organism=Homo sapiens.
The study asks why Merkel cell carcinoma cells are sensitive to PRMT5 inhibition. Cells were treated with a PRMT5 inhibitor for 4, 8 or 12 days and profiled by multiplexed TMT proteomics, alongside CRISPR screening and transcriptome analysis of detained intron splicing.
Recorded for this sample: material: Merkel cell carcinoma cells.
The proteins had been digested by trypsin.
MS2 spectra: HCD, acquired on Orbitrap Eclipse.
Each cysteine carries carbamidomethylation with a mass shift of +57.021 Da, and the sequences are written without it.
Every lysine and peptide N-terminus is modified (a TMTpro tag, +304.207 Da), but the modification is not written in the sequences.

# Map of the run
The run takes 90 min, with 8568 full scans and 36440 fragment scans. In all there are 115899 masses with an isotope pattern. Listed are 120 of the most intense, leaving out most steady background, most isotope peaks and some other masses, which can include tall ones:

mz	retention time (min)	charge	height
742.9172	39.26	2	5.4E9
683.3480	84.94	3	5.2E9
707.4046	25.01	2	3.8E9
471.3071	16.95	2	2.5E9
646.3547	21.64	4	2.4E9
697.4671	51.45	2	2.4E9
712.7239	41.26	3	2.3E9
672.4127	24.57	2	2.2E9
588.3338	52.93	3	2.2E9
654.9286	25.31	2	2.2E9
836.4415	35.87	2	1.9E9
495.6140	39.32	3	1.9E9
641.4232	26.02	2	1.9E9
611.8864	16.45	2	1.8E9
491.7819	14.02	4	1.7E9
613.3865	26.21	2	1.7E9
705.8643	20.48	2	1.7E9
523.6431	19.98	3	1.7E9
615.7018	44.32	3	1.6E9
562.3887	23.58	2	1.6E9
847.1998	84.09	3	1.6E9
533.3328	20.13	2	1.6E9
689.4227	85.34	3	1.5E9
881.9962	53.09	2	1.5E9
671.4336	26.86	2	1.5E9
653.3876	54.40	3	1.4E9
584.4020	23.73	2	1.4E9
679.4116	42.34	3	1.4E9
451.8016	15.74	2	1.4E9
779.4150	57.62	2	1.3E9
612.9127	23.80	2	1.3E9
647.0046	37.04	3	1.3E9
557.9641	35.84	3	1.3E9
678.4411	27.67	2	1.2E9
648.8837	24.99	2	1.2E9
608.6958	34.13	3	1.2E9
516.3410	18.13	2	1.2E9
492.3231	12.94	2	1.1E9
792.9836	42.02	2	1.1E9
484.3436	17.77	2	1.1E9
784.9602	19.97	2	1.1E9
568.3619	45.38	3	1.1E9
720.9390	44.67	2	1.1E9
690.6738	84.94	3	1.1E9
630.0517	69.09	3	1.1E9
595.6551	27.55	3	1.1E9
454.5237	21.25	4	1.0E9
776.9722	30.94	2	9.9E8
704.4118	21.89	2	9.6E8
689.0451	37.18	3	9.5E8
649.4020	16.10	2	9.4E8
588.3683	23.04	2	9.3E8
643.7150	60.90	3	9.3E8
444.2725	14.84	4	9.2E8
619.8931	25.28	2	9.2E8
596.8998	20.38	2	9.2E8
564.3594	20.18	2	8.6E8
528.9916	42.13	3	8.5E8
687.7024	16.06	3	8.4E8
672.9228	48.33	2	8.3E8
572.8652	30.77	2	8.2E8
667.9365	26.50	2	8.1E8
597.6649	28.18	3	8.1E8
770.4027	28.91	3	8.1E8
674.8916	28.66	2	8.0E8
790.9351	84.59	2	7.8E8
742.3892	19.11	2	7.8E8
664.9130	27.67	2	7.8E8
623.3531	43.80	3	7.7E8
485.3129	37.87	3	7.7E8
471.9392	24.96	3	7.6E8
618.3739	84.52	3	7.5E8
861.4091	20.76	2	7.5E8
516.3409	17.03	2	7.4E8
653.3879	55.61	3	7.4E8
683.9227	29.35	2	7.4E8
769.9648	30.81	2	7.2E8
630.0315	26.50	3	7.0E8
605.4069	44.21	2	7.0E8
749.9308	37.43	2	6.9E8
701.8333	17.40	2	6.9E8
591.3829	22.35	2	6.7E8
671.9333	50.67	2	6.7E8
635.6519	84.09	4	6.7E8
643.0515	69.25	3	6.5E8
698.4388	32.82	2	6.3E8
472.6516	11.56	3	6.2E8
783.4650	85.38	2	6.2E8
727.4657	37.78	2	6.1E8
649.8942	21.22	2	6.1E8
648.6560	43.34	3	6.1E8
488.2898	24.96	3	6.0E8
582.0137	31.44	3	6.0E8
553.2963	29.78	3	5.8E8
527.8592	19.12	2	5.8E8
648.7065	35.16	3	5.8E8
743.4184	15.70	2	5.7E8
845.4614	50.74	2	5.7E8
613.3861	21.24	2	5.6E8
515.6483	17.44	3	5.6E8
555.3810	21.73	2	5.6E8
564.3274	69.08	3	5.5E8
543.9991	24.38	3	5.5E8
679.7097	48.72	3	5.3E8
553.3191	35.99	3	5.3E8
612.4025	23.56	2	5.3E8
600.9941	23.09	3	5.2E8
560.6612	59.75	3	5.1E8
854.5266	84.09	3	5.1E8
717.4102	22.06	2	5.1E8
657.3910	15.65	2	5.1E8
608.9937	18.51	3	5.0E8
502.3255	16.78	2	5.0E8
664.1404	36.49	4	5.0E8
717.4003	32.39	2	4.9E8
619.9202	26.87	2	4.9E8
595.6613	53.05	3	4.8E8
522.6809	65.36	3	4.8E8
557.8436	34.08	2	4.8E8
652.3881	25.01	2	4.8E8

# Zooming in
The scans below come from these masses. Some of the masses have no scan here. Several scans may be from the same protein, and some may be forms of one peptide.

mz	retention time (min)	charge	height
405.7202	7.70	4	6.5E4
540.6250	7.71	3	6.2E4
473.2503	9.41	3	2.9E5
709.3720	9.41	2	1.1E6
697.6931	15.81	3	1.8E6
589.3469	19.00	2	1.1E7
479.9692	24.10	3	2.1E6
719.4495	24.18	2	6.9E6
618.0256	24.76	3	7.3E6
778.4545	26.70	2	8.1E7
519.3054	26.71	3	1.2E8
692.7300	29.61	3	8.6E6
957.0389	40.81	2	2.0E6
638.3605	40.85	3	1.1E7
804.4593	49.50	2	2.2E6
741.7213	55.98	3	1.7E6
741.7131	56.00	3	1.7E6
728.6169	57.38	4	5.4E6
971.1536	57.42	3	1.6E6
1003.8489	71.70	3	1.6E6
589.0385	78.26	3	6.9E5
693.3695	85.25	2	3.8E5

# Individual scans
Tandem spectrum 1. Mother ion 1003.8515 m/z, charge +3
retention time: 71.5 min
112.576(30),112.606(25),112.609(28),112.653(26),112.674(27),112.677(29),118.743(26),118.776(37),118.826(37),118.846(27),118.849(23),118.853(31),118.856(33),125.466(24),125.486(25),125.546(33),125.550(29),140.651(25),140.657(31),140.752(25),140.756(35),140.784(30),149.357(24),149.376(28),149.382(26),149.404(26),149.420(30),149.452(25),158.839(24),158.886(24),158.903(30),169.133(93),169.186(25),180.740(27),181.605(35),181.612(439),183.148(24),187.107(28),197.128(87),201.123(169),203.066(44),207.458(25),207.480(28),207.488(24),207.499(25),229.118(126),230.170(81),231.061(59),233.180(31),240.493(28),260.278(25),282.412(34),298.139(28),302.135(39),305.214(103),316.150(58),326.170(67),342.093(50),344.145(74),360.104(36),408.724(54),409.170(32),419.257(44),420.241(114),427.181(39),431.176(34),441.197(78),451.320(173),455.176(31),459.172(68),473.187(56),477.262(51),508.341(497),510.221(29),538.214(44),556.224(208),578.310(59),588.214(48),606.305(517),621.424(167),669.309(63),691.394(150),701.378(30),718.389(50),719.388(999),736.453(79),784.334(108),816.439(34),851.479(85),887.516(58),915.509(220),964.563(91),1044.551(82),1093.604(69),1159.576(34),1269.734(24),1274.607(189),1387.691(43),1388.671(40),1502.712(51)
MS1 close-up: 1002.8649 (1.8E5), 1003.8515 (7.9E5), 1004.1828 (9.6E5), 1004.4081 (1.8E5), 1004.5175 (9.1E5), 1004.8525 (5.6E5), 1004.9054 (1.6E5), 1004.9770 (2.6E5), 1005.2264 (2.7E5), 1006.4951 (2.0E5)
Candidate peptides:
#1 DGELPVEDDIDLSDVELDDLGK (prob. 0.99)
From: Protein disulfide-isomerase A6 (PDIA6, Q15084)
Peak labels: 169.133 int. PV-CO, 197.128 int. PV, 201.123 int. LS, 203.066 int. SD, 229.118 int. VE, 231.061 int. DD, 298.139 int. DLS-H2O, 302.135 int. SDV, 305.214 cleaved tag, 316.150 int. DLS, 326.170 int. PVE, 342.093 int. EDD-H2O, 344.145 int. VED, 360.104 int. EDD, 420.241 b1, 431.176 int. DLSD, 441.197 int. PVED, 451.320 y1, 459.172 int. VEDD, 473.187 int. EDDI, 477.262 b2, 508.341 y2, 556.224 int. PVEDD, 578.310 a3, 606.305 b3, 621.424 y3, 669.309 int. PVEDDI, 691.394 a4, 701.378 b4-H2O, 719.388 b4, 736.453 y4, 816.439 b5, 851.479 y5, 887.516 a6, 915.509 b6, 964.563 y6, 1044.551 b7, 1093.604 y7, 1159.576 b8, 1274.607 b9, 1387.691 b10, 1502.712 b11

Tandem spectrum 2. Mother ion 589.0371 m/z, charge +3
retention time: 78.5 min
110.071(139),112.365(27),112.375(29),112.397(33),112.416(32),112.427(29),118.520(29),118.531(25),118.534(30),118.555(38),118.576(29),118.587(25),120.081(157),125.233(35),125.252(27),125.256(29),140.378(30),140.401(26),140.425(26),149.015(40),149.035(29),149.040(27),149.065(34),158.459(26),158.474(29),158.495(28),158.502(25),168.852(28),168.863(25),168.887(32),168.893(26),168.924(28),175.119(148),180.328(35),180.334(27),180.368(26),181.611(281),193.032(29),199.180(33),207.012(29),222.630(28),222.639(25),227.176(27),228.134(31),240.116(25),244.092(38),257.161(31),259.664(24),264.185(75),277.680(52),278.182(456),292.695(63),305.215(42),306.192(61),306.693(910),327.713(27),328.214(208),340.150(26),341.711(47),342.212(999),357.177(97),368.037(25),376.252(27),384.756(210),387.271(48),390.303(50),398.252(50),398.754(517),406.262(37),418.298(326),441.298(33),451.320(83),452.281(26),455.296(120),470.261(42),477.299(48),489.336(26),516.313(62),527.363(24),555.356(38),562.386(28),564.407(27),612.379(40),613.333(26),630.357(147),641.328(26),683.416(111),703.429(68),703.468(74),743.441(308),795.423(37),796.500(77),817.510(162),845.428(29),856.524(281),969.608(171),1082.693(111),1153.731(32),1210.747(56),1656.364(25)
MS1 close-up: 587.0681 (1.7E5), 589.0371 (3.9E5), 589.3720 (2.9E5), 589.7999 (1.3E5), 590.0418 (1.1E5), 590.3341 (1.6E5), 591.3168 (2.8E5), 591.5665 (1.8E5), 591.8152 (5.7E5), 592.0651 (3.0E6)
Candidate peptides:
#1 IHGALLILNELVR (prob. 0.99)
From: Serine/threonine-protein kinase mTOR (MTOR, P42345)
Peak labels: 110.071 imm. H, 175.119 y1, 199.180 int. LL-CO, 227.176 int. LL, 228.134 int. LN, 244.092 int. NE, 257.161 y2-NH3, 278.182 b2^2, 305.215 cleaved tag, 306.693 b3^2, 342.212 b4^2, 357.177 int. LNE, 387.271 y3, 390.303 a1, 398.754 b5^2, 418.298 b1, 455.296 b6^2, 470.261 int. ILNE, 516.313 y4, 527.363 a2, 555.356 b2, 612.379 b3, 613.333 y5-NH3, 630.357 y5, 683.416 b4, 743.441 y6, 796.500 b5, 856.524 y7, 969.608 y8, 1082.693 y9, 1153.731 y10, 1210.747 y11

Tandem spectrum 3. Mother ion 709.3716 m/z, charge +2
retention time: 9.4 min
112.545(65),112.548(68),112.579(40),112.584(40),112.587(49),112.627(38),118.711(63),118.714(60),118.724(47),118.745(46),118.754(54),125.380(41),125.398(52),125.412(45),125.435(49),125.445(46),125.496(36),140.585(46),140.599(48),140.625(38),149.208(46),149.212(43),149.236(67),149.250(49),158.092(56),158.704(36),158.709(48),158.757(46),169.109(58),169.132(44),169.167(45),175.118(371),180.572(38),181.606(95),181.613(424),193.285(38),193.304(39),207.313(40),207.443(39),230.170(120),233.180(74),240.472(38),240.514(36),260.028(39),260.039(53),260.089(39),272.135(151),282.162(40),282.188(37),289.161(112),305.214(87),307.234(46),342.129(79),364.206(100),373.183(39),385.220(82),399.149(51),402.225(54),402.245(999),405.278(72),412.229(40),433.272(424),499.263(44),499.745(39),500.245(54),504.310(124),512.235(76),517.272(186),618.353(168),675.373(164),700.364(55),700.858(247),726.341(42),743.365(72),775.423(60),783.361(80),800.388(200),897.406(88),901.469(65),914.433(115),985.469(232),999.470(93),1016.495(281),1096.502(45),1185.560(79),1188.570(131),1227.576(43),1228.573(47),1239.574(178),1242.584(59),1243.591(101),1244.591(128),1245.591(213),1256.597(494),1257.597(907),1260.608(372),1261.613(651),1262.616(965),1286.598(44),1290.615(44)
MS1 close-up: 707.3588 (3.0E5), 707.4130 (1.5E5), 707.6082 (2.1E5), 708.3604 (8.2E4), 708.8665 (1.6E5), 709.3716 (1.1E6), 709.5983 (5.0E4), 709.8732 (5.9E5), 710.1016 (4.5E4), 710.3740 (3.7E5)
Candidate peptides:
#1 QANGPEDLNR (prob. 0.99)
From: Destrin (DSTN, P60981)
Peak labels: 158.092 y1-NH3, 175.118 y1, 272.135 y2-NH3, 289.161 y2, 305.214 cleaved tag, 342.129 int. PED, 385.220 y3-NH3, 399.149 int. GPED, 402.245 y3, 405.278 a1, 433.272 b1, 499.263 y4-H2O, 500.245 y4-NH3, 504.310 b2, 517.272 y4, 618.353 b3, 675.373 b4, 700.364 precursor-H2O^2, 700.858 precursor-NH3^2, 726.341 y6-NH3, 743.365 y6, 783.361 y7-NH3, 800.388 y7, 897.406 y8-NH3, 901.469 b6, 914.433 y8, 985.469 y9, 999.470 b7-NH3, 1016.495 b7

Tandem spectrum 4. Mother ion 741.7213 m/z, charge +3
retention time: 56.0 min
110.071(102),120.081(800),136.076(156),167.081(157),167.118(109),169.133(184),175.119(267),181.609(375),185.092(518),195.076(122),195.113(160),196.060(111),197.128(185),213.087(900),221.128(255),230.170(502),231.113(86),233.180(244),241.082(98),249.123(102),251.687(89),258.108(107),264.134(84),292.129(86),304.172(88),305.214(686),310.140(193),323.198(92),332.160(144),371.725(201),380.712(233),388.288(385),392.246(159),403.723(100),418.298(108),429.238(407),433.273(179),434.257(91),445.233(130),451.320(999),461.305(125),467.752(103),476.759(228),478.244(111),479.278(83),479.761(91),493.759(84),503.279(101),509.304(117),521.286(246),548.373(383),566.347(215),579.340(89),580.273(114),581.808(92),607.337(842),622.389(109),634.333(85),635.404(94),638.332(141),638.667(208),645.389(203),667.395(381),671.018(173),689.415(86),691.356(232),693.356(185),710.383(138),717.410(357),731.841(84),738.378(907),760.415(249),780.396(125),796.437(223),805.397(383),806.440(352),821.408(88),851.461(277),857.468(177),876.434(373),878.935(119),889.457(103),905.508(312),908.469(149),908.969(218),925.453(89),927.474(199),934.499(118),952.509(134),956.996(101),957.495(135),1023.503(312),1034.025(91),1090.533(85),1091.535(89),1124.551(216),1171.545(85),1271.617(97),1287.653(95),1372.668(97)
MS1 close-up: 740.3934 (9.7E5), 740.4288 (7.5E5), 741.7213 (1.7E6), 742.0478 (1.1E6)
Candidate peptides:
#1 SSQMITFTFANGGVATMR (prob. 0.90)
From: Phosphopentomutase (PGM2, Q96G03)
Peak labels: 120.081 imm. F, 175.119 y1, 231.113 y4-NH3^2, 305.214 cleaved tag, 392.246 b1, 478.244 y4, 479.278 b2, 579.340 a3, 607.337 b3, 634.333 y6, 691.356 y7, 710.383 a4, 738.378 b4, 805.397 y8, 851.461 b5, 876.434 y9, 934.499 b6-H2O, 952.509 b6, 1023.503 y10, 1124.551 y11, 1271.617 y12, 1372.668 y13

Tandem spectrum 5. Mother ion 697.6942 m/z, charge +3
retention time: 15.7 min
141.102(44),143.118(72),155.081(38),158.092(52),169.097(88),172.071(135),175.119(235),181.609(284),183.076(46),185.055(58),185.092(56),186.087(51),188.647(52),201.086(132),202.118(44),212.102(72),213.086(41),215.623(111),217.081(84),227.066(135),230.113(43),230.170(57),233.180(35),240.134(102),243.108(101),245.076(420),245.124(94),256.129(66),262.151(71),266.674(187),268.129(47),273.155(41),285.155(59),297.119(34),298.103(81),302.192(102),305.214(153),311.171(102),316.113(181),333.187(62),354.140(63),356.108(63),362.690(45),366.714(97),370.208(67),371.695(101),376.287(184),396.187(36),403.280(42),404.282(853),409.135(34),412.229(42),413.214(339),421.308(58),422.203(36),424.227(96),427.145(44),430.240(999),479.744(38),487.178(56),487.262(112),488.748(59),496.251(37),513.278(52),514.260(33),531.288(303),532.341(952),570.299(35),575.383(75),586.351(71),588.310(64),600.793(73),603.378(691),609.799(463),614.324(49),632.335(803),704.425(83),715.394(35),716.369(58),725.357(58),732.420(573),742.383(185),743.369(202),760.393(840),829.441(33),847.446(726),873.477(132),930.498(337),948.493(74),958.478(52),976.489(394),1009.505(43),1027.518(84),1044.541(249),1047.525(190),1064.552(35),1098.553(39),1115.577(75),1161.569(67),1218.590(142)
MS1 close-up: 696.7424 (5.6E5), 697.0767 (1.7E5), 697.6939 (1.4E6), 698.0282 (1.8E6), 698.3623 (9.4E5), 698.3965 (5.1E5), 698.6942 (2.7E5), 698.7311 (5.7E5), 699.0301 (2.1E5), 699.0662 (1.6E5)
Candidate peptides:
#1 VQAEDEANGLQTTPASR (prob. 0.99)
From: CAP-Gly domain-containing linker protein 1 (CLIP1, P30622)
Peak labels: 141.102 int. PA-CO, 158.092 y1-NH3, 169.097 int. PA, 172.071 int. NG, 175.119 y1, 183.076 int. AE-H2O, 186.087 int. AN, 201.086 int. AE, 202.118 int. QT-CO, 212.102 int. QT-H2O, 215.623 y4^2, 217.081 int. ED-CO, 227.066 int. ED-H2O, 230.113 int. QT, 243.108 int. ANG, 245.076 int. ED, 245.124 y2-NH3, 256.129 int. PAS, 262.151 y2, 285.155 int. NGL, 298.103 int. AED-H2O, 305.214 cleaved tag, 316.113 int. AED, 333.187 y3, 371.695 y7-H2O^2, 376.287 a1, 404.282 b1, 412.229 y4-H2O, 413.214 y4-NH3, 430.240 y4, 513.278 y5-H2O, 514.260 y5-NH3, 531.288 y5, 532.341 b2, 575.383 a3, 586.351 b3-NH3, 603.378 b3, 614.324 y6-H2O, 632.335 y6, 704.425 a4, 715.394 b4-NH3, 732.420 b4, 742.383 y7-H2O, 743.369 y7-NH3, 760.393 y7, 829.441 b5-H2O, 847.446 b5, 873.477 y8, 930.498 y9, 948.493 a6, 958.478 b6-H2O, 976.489 b6, 1027.518 y10-NH3, 1044.541 y10, 1047.525 b7, 1098.553 y11-NH3, 1115.577 y11, 1161.569 b8, 1218.590 b9

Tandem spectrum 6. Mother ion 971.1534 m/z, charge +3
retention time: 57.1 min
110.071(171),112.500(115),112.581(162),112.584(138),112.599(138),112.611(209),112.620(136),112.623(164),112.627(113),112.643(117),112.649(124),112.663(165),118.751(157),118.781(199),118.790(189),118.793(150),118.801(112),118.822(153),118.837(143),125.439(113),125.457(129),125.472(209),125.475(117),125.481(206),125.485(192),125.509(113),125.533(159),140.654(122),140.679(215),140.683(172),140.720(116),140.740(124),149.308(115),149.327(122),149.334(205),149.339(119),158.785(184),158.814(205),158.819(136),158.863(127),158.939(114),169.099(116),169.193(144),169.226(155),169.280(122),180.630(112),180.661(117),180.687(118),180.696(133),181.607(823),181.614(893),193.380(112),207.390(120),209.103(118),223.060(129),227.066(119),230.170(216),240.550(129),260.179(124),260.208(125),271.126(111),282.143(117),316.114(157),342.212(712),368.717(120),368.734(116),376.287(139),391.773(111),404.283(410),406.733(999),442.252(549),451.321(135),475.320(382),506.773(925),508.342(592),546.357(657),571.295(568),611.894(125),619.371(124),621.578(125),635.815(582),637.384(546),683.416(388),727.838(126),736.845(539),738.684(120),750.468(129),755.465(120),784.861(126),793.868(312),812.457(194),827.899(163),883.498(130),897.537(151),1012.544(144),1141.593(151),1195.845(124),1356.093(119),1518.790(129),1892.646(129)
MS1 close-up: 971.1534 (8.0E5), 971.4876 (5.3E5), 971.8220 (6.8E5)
Candidate peptides:
#1 VAAHEAEEESDNIAEDFLEGK (prob. 0.99)
From: Vacuolar protein sorting-associated protein 37A (VPS37A, Q8NEZ2)
Peak labels: 110.071 imm. H, 209.103 int. AH, 316.114 int. AED, 342.212 b4^2, 376.287 a1, 404.283 b1, 406.733 b5^2, 442.252 b6^2, 451.321 y1, 475.320 b2, 506.773 b7^2, 508.342 y2, 546.357 b3, 571.295 b8^2, 619.371 y3-H2O, 635.815 b9^2, 637.384 y3, 683.416 b4, 727.838 b11-H2O^2, 736.845 b11^2, 750.468 y4, 784.861 b12-H2O^2, 793.868 b12^2, 812.457 b5, 883.498 b6, 897.537 y5, 1012.544 b7

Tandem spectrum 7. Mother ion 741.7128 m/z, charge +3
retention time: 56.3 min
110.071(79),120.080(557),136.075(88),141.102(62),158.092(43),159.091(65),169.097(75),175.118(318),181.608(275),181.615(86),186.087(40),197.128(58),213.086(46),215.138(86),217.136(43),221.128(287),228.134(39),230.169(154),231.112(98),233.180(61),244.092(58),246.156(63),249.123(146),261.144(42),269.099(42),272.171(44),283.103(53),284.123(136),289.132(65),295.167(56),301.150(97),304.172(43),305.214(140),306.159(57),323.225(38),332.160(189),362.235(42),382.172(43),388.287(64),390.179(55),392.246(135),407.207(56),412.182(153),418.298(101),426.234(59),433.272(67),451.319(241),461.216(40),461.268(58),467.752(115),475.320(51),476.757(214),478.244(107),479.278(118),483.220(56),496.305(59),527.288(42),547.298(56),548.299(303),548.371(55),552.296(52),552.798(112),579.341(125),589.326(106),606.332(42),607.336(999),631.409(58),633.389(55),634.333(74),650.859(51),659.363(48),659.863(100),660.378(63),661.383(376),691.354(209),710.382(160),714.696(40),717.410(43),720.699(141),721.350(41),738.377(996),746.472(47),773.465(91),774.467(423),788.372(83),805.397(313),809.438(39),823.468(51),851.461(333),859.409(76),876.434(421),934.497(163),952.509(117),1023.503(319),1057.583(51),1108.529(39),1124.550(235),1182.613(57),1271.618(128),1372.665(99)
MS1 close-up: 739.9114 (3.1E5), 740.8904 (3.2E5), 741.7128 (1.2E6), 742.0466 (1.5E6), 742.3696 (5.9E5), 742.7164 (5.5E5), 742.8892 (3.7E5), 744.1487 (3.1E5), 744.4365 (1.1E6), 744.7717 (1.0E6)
Same precursor as scan 4 and at about the same time. Shared peaks include that scan's y6, y7, y8, y9, y10, y11, y12 and y13.
Candidate peptides:
#1 SSQMITFTFANGGVATMR (prob. 0.99)
From: Phosphopentomutase (PGM2, Q96G03)
Peak labels: 120.080 imm. F, 158.092 y1-NH3, 175.118 y1, 186.087 int. AN, 197.128 int. IT-H2O, 215.138 int. IT, 221.128 int. TF-CO, 228.134 int. GVA, 231.112 y4-NH3^2, 249.123 int. TF, 289.132 y2-NH3, 305.214 cleaved tag, 306.159 y2, 390.179 y3-NH3, 392.246 b1, 407.207 y3, 461.216 y4-NH3, 461.268 b2-H2O, 478.244 y4, 479.278 b2, 579.341 a3, 589.326 b3-H2O, 607.336 b3, 634.333 y6, 691.354 y7, 710.382 a4, 721.350 b4-NH3, 738.377 b4, 788.372 y8-NH3, 805.397 y8, 823.468 a5, 851.461 b5, 859.409 y9-NH3, 876.434 y9, 934.497 b6-H2O, 952.509 b6, 1023.503 y10, 1124.550 y11, 1182.613 b8-H2O, 1271.618 y12, 1372.665 y13

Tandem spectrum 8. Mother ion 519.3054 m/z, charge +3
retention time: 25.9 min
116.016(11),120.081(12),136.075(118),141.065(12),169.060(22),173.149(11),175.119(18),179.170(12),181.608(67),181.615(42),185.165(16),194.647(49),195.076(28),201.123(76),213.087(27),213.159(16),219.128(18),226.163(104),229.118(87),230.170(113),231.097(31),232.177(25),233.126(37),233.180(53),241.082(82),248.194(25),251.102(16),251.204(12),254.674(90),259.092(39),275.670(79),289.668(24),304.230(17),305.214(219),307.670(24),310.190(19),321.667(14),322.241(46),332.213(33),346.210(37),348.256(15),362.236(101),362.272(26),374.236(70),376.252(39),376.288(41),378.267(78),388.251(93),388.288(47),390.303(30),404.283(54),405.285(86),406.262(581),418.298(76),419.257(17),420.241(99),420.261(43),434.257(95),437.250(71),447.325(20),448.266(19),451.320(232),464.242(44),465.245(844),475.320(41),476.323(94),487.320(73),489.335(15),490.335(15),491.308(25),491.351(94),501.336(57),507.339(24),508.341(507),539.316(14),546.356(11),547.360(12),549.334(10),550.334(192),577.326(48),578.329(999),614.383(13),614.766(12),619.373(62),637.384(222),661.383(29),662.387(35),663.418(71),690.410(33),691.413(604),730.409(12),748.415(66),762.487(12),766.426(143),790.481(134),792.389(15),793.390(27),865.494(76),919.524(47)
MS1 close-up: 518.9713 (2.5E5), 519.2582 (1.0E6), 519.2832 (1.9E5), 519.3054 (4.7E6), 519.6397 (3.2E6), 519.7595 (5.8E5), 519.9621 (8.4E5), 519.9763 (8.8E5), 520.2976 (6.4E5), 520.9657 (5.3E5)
Candidate peptides:
#1 CIIVEEGK (prob. 0.99)
From: Destrin (DSTN, P60981)
Peak labels: 185.165 int. IV-CO, 201.123 int. VE-CO, 213.159 int. IV, 226.163 y1^2, 229.118 int. VE, 231.097 int. EE-CO, 241.082 int. EE-H2O, 254.674 y2^2, 259.092 int. EE, 305.214 cleaved tag, 310.190 y3-H2O^2, 437.250 a1, 451.320 y1, 465.245 b1, 508.341 y2, 550.334 a2, 578.329 b2, 619.373 y3-H2O, 637.384 y3, 663.418 a3, 691.413 b3, 748.415 y4-H2O, 762.487 a4, 766.426 y4, 790.481 b4, 865.494 y5, 919.524 b5

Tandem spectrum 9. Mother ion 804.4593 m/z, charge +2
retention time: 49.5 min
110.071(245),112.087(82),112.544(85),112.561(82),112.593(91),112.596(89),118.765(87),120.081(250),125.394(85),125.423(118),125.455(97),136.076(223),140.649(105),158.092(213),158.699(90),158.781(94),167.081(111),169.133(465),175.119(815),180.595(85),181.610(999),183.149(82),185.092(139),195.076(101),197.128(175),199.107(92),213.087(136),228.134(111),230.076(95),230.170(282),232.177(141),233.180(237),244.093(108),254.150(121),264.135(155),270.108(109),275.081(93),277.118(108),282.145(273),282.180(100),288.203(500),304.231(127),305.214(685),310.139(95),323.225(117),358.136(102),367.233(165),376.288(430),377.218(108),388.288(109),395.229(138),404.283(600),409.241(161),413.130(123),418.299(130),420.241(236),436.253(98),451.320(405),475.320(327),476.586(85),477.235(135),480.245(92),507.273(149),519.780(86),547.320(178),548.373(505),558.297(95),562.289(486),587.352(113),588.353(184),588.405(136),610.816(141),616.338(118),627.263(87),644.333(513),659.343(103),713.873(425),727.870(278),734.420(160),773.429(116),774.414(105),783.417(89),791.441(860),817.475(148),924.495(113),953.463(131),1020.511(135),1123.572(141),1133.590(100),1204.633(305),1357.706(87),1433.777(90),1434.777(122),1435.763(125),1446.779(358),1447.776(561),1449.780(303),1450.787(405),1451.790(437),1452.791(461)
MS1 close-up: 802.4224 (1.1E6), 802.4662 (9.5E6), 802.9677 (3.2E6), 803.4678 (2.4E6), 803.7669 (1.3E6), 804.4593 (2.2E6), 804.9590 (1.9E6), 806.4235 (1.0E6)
Candidate peptides:
#1 VALNDQVFEIR (prob. 0.99)
From: Serine/threonine-protein kinase mTOR (MTOR, P42345)
Peak labels: 112.087 imm. R-NH3, 120.081 imm. F, 158.092 y1-NH3, 175.119 y1, 288.203 y2, 305.214 cleaved tag, 358.136 int. NDQ, 376.288 a1, 404.283 b1, 475.320 b2, 558.297 y9-H2O^2, 588.405 b3, 773.429 y6-H2O, 774.414 y6-NH3, 791.441 y6, 817.475 b5, 1020.511 y8, 1133.590 y9, 1204.633 y10

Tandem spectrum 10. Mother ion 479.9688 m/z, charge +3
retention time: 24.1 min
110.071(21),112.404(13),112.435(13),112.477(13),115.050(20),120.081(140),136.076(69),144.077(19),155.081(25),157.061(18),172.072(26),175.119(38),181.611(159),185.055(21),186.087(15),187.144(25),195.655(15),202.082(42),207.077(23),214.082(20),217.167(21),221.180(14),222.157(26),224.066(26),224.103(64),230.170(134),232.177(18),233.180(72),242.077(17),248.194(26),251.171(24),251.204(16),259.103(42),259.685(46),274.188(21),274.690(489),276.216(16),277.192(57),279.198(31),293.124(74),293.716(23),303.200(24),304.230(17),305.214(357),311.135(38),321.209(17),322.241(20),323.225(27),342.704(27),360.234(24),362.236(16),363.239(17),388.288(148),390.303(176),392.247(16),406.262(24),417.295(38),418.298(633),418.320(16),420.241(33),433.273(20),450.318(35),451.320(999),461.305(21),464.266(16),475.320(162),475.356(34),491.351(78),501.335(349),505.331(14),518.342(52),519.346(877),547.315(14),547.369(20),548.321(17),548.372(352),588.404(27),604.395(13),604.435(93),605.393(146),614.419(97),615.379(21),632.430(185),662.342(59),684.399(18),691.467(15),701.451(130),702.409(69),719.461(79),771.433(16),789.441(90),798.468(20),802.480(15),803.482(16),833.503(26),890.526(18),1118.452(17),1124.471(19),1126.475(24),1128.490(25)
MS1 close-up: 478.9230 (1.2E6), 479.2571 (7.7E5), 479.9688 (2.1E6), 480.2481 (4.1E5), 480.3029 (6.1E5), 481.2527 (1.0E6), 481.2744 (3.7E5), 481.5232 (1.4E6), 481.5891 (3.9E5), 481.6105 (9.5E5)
Candidate peptides:
#1 LTISNGPK (prob. 0.99)
From: Ubiquitin carboxyl-terminal hydrolase 10 (USP10, Q14694)
Peak labels: 144.077 int. NG-CO, 155.081 int. GP, 172.072 int. NG, 202.082 int. SN, 259.103 int. SNG, 274.690 y2^2, 303.200 y3^2, 305.214 cleaved tag, 390.303 a1, 418.298 b1, 451.320 y1, 491.351 a2, 501.335 b2-H2O, 519.346 b2, 548.372 y2, 604.435 a3, 605.393 y3, 614.419 b3-H2O, 632.430 b3, 691.467 a4, 701.451 b4-H2O, 702.409 y4-NH3, 719.461 b4, 789.441 y5-NH3, 833.503 b5, 890.526 b6

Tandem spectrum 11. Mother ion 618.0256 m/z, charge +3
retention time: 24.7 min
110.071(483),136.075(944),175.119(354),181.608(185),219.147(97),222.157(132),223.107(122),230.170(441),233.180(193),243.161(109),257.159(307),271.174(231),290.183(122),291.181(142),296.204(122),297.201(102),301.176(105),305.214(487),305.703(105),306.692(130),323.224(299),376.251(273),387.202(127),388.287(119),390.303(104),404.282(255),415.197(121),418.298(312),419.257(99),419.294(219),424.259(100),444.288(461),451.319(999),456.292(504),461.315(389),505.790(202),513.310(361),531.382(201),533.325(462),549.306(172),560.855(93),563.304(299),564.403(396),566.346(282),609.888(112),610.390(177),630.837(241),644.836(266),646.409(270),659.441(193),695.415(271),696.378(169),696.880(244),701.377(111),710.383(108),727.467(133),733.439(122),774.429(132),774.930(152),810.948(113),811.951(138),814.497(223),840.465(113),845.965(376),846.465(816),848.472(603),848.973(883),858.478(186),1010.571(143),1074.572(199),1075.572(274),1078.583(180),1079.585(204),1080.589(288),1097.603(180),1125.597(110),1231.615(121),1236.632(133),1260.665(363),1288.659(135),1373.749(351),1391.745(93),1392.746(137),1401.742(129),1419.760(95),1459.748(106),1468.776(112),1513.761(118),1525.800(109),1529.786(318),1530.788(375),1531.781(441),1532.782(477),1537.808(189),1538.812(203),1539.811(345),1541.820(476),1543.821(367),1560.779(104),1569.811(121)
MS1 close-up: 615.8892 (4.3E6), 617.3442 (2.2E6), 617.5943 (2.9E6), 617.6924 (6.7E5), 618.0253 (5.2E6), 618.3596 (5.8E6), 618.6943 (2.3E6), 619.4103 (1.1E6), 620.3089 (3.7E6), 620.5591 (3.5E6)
Candidate peptides:
#1 RPPGYYSYLK (prob. 0.95)
From: Ubiquitin carboxyl-terminal hydrolase 10 (USP10, Q14694)
Peak labels: 136.075 imm. Y, 271.174 b2-NH3^2, 305.214 cleaved tag, 415.197 int. PPGY, 451.319 y1, 461.315 b1, 563.304 b7^2, 564.403 y2, 644.836 b8^2, 695.415 b4-NH3, 696.378 y9^2, 696.880 y9^2 M+1, 701.377 b9^2, 727.467 y3, 814.497 y4, 858.478 b5-NH3, 1097.603 a7, 1125.597 b7, 1260.665 a8, 1288.659 b8, 1373.749 y9-H2O, 1391.745 y9, 1392.746 y9 M+1, 1401.742 b9

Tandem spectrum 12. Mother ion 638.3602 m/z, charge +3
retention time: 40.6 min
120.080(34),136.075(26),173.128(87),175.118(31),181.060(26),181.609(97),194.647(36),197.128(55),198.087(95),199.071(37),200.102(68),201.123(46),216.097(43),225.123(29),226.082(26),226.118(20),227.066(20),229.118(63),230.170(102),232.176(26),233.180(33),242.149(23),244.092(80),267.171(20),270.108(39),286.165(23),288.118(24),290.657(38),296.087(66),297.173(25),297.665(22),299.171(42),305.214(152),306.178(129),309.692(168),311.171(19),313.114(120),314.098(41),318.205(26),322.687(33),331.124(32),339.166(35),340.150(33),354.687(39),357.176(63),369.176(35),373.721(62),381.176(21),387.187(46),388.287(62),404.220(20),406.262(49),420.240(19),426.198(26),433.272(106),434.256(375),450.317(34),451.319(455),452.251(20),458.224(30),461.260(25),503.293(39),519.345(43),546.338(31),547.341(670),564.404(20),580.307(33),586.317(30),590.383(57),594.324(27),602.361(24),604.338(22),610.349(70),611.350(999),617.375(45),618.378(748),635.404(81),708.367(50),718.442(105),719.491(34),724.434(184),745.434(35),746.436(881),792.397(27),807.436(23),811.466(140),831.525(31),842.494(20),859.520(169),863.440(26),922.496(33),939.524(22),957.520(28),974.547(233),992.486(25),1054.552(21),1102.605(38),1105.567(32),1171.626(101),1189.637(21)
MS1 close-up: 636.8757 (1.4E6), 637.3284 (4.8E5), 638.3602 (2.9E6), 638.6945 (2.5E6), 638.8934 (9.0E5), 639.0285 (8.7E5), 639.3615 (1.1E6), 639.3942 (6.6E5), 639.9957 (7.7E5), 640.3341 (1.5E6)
Candidate peptides:
#1 ELAQLDQSICK (prob. 0.99)
From: Divergent protein kinase domain 2A (DIPK2A, Q8NDZ4)
Peak labels: 173.128 int. SI-CO, 198.087 int. QS-H2O, 200.102 int. AQ, 201.123 int. SI, 216.097 int. QS, 229.118 int. LD, 242.149 int. QL, 244.092 int. DQ, 297.665 y2-NH3^2, 305.214 cleaved tag, 306.178 y2^2, 313.114 int. DQS-H2O, 331.124 int. DQS, 357.176 int. QLD, 406.262 a1, 434.256 b1, 451.319 y1, 461.260 y5-H2O^2, 519.345 a2, 547.341 b2, 590.383 a3, 594.324 y2-NH3, 611.350 y2, 618.378 b3, 718.442 a4, 724.434 y3, 746.436 b4, 811.466 y4, 831.525 a5, 842.494 b5-NH3, 859.520 b5, 922.496 y5-NH3, 939.524 y5, 957.520 b6-NH3, 974.547 b6, 1054.552 y6, 1102.605 b7, 1171.626 b8-H2O, 1189.637 b8

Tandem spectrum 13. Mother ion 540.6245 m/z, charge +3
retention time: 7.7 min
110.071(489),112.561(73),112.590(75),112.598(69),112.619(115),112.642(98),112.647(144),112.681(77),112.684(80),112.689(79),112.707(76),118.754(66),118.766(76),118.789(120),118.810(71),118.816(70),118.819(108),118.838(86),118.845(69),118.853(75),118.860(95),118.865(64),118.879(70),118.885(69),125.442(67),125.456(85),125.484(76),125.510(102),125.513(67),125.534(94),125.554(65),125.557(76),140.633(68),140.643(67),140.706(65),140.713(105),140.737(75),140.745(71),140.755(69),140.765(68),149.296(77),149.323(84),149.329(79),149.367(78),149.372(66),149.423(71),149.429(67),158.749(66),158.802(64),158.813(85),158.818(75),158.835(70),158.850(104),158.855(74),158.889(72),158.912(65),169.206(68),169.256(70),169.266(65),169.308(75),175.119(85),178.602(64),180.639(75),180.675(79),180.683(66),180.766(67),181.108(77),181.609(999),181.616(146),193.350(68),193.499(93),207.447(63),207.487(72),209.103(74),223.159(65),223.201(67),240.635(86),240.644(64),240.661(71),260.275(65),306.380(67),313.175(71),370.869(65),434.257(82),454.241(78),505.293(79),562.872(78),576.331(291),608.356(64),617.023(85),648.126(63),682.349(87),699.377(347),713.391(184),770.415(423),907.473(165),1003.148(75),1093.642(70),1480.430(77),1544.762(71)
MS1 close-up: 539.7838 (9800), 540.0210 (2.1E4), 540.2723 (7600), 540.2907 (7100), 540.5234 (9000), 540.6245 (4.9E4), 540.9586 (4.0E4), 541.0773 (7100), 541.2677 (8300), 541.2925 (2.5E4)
Candidate peptides:
#1 EAAHHAGPELQR (prob. 0.99)
From: Sodium bicarbonate cotransporter 3 (SLC4A7, Q9Y6M7)
Peak labels: 110.071 imm. H, 175.119 y1, 434.257 b1, 454.241 y8^2, 505.293 b2, 576.331 b3, 682.349 y6-NH3, 699.377 y6, 713.391 b4, 770.415 y7, 907.473 y8

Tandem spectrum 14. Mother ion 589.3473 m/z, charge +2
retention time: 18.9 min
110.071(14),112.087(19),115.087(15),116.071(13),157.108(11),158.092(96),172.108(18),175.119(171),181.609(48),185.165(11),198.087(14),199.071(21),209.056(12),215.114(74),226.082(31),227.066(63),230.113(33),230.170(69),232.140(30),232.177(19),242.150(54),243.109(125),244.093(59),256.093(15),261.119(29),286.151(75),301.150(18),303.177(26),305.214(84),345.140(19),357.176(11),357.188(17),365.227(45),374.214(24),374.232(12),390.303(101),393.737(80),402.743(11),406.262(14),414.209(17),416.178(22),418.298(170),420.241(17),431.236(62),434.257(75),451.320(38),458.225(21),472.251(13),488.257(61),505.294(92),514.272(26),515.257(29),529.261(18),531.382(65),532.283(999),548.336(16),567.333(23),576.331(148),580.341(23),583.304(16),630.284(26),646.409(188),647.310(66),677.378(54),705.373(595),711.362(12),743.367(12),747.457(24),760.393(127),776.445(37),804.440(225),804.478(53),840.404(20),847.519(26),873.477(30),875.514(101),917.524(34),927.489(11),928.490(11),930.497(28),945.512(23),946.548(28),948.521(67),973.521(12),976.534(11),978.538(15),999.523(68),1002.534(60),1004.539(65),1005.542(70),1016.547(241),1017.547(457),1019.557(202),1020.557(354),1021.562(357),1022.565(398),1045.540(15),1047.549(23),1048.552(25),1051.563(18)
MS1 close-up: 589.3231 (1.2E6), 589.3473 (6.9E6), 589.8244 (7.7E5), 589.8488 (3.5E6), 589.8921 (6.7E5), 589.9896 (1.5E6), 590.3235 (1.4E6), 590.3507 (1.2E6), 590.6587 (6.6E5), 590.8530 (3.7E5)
Candidate peptides:
#1 ILDTGAAGR (prob. 0.99)
From: Protein disulfide-isomerase A6 (PDIA6, Q15084)
Peak labels: 112.087 imm. R-NH3, 157.108 y1-H2O, 158.092 y1-NH3, 175.119 y1, 215.114 y2-NH3, 230.113 int. TGA, 232.140 y2, 286.151 y3-NH3, 301.150 int. TGAA, 303.177 y3, 305.214 cleaved tag, 345.140 int. DTGA, 357.188 y4-NH3, 374.214 y4, 390.303 a1, 414.209 y5-NH3, 418.298 b1, 431.236 y5, 514.272 y6-H2O, 515.257 y6-NH3, 531.382 b2, 532.283 y6, 580.341 precursor-H2O^2, 630.284 y7-NH3, 646.409 b3, 647.310 y7, 743.367 y8-NH3, 747.457 b4, 760.393 y8, 804.478 b5, 847.519 a6, 875.514 b6, 946.548 b7

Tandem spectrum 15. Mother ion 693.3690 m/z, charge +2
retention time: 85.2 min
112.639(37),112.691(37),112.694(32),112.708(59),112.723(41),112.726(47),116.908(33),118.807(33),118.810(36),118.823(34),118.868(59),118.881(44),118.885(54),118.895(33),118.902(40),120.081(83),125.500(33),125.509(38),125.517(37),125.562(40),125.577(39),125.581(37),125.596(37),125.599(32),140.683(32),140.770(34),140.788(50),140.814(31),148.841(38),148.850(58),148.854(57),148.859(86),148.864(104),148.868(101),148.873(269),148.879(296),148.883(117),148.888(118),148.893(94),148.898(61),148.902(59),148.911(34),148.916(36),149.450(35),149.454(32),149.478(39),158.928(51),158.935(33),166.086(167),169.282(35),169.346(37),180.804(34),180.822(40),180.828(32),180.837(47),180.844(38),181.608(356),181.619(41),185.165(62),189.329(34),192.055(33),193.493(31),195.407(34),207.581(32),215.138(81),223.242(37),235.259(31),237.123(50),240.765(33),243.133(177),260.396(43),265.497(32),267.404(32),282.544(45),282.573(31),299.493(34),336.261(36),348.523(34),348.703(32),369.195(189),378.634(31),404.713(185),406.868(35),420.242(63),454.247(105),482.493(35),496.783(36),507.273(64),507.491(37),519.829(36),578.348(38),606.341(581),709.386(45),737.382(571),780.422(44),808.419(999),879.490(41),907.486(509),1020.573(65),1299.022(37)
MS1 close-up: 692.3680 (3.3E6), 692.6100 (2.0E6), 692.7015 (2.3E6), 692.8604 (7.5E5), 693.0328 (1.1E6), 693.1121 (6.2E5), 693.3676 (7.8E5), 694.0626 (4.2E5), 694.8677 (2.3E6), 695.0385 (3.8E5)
Candidate peptides:
#1 DSVMAVLEAF (prob. 0.99)
From: Serine/threonine-protein kinase mTOR (MTOR, P42345)
Peak labels: 120.081 imm. F, 166.086 y1, 237.123 y2, 420.242 b1, 507.273 b2, 578.348 a3, 606.341 b3, 709.386 a4, 737.382 b4, 780.422 a5, 808.419 b5, 879.490 a6, 907.486 b6, 1020.573 b7

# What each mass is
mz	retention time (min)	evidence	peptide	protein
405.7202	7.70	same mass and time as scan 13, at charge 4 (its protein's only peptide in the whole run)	EAAHHAGPELQR	SLC4A7 (rests on one peptide)
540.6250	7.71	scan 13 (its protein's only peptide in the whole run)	EAAHHAGPELQR	SLC4A7 (rests on one peptide)
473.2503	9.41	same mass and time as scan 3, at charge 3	QANGPEDLNR	DSTN
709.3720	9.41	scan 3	QANGPEDLNR	DSTN
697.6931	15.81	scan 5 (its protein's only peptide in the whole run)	VQAEDEANGLQTTPASR	CLIP1 (rests on one peptide)
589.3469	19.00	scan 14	ILDTGAAGR	PDIA6
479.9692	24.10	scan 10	LTISNGPK	USP10
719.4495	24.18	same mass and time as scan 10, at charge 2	LTISNGPK	USP10
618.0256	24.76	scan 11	RPPGYYSYLK	USP10
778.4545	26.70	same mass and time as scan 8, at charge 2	CIIVEEGK	DSTN
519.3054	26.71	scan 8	CIIVEEGK	DSTN
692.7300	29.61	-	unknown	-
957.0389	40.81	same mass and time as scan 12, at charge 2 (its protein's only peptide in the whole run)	ELAQLDQSICK	DIPK2A (rests on one peptide)
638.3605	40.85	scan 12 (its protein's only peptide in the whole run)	ELAQLDQSICK	DIPK2A (rests on one peptide)
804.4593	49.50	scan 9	VALNDQVFEIR	MTOR
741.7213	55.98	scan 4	SSQMITFTFANGGVATMR	PGM2
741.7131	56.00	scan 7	SSQMITFTFANGGVATMR	PGM2
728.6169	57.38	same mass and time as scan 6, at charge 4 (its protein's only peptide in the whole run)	VAAHEAEEESDNIAEDFLEGK	VPS37A (rests on one peptide)
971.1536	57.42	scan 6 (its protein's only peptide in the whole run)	VAAHEAEEESDNIAEDFLEGK	VPS37A (rests on one peptide)
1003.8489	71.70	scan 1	DGELPVEDDIDLSDVELDDLGK	PDIA6
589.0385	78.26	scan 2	IHGALLILNELVR	MTOR
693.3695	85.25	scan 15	DSVMAVLEAF	MTOR

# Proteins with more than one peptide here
- Scans 1 and 14: 2 peptides of Protein disulfide-isomerase A6 (PDIA6, Q15084). These scans cover residues 305-313 and 416-437 of its 440 residues.
- Scans 2, 9 and 15: 3 peptides of Serine/threonine-protein kinase mTOR (MTOR, P42345). These scans cover residues 261-273, 698-708 and 2412-2421 of its 2549 residues.
- Scans 3 and 8: 2 peptides of Destrin (DSTN, P60981). These scans cover residues 46-53 and 136-145 of its 165 residues.
- Scans 10 and 11: 2 peptides of Ubiquitin carboxyl-terminal hydrolase 10 (USP10, Q14694). These scans cover residues 155-164 and 553-560 of its 798 residues.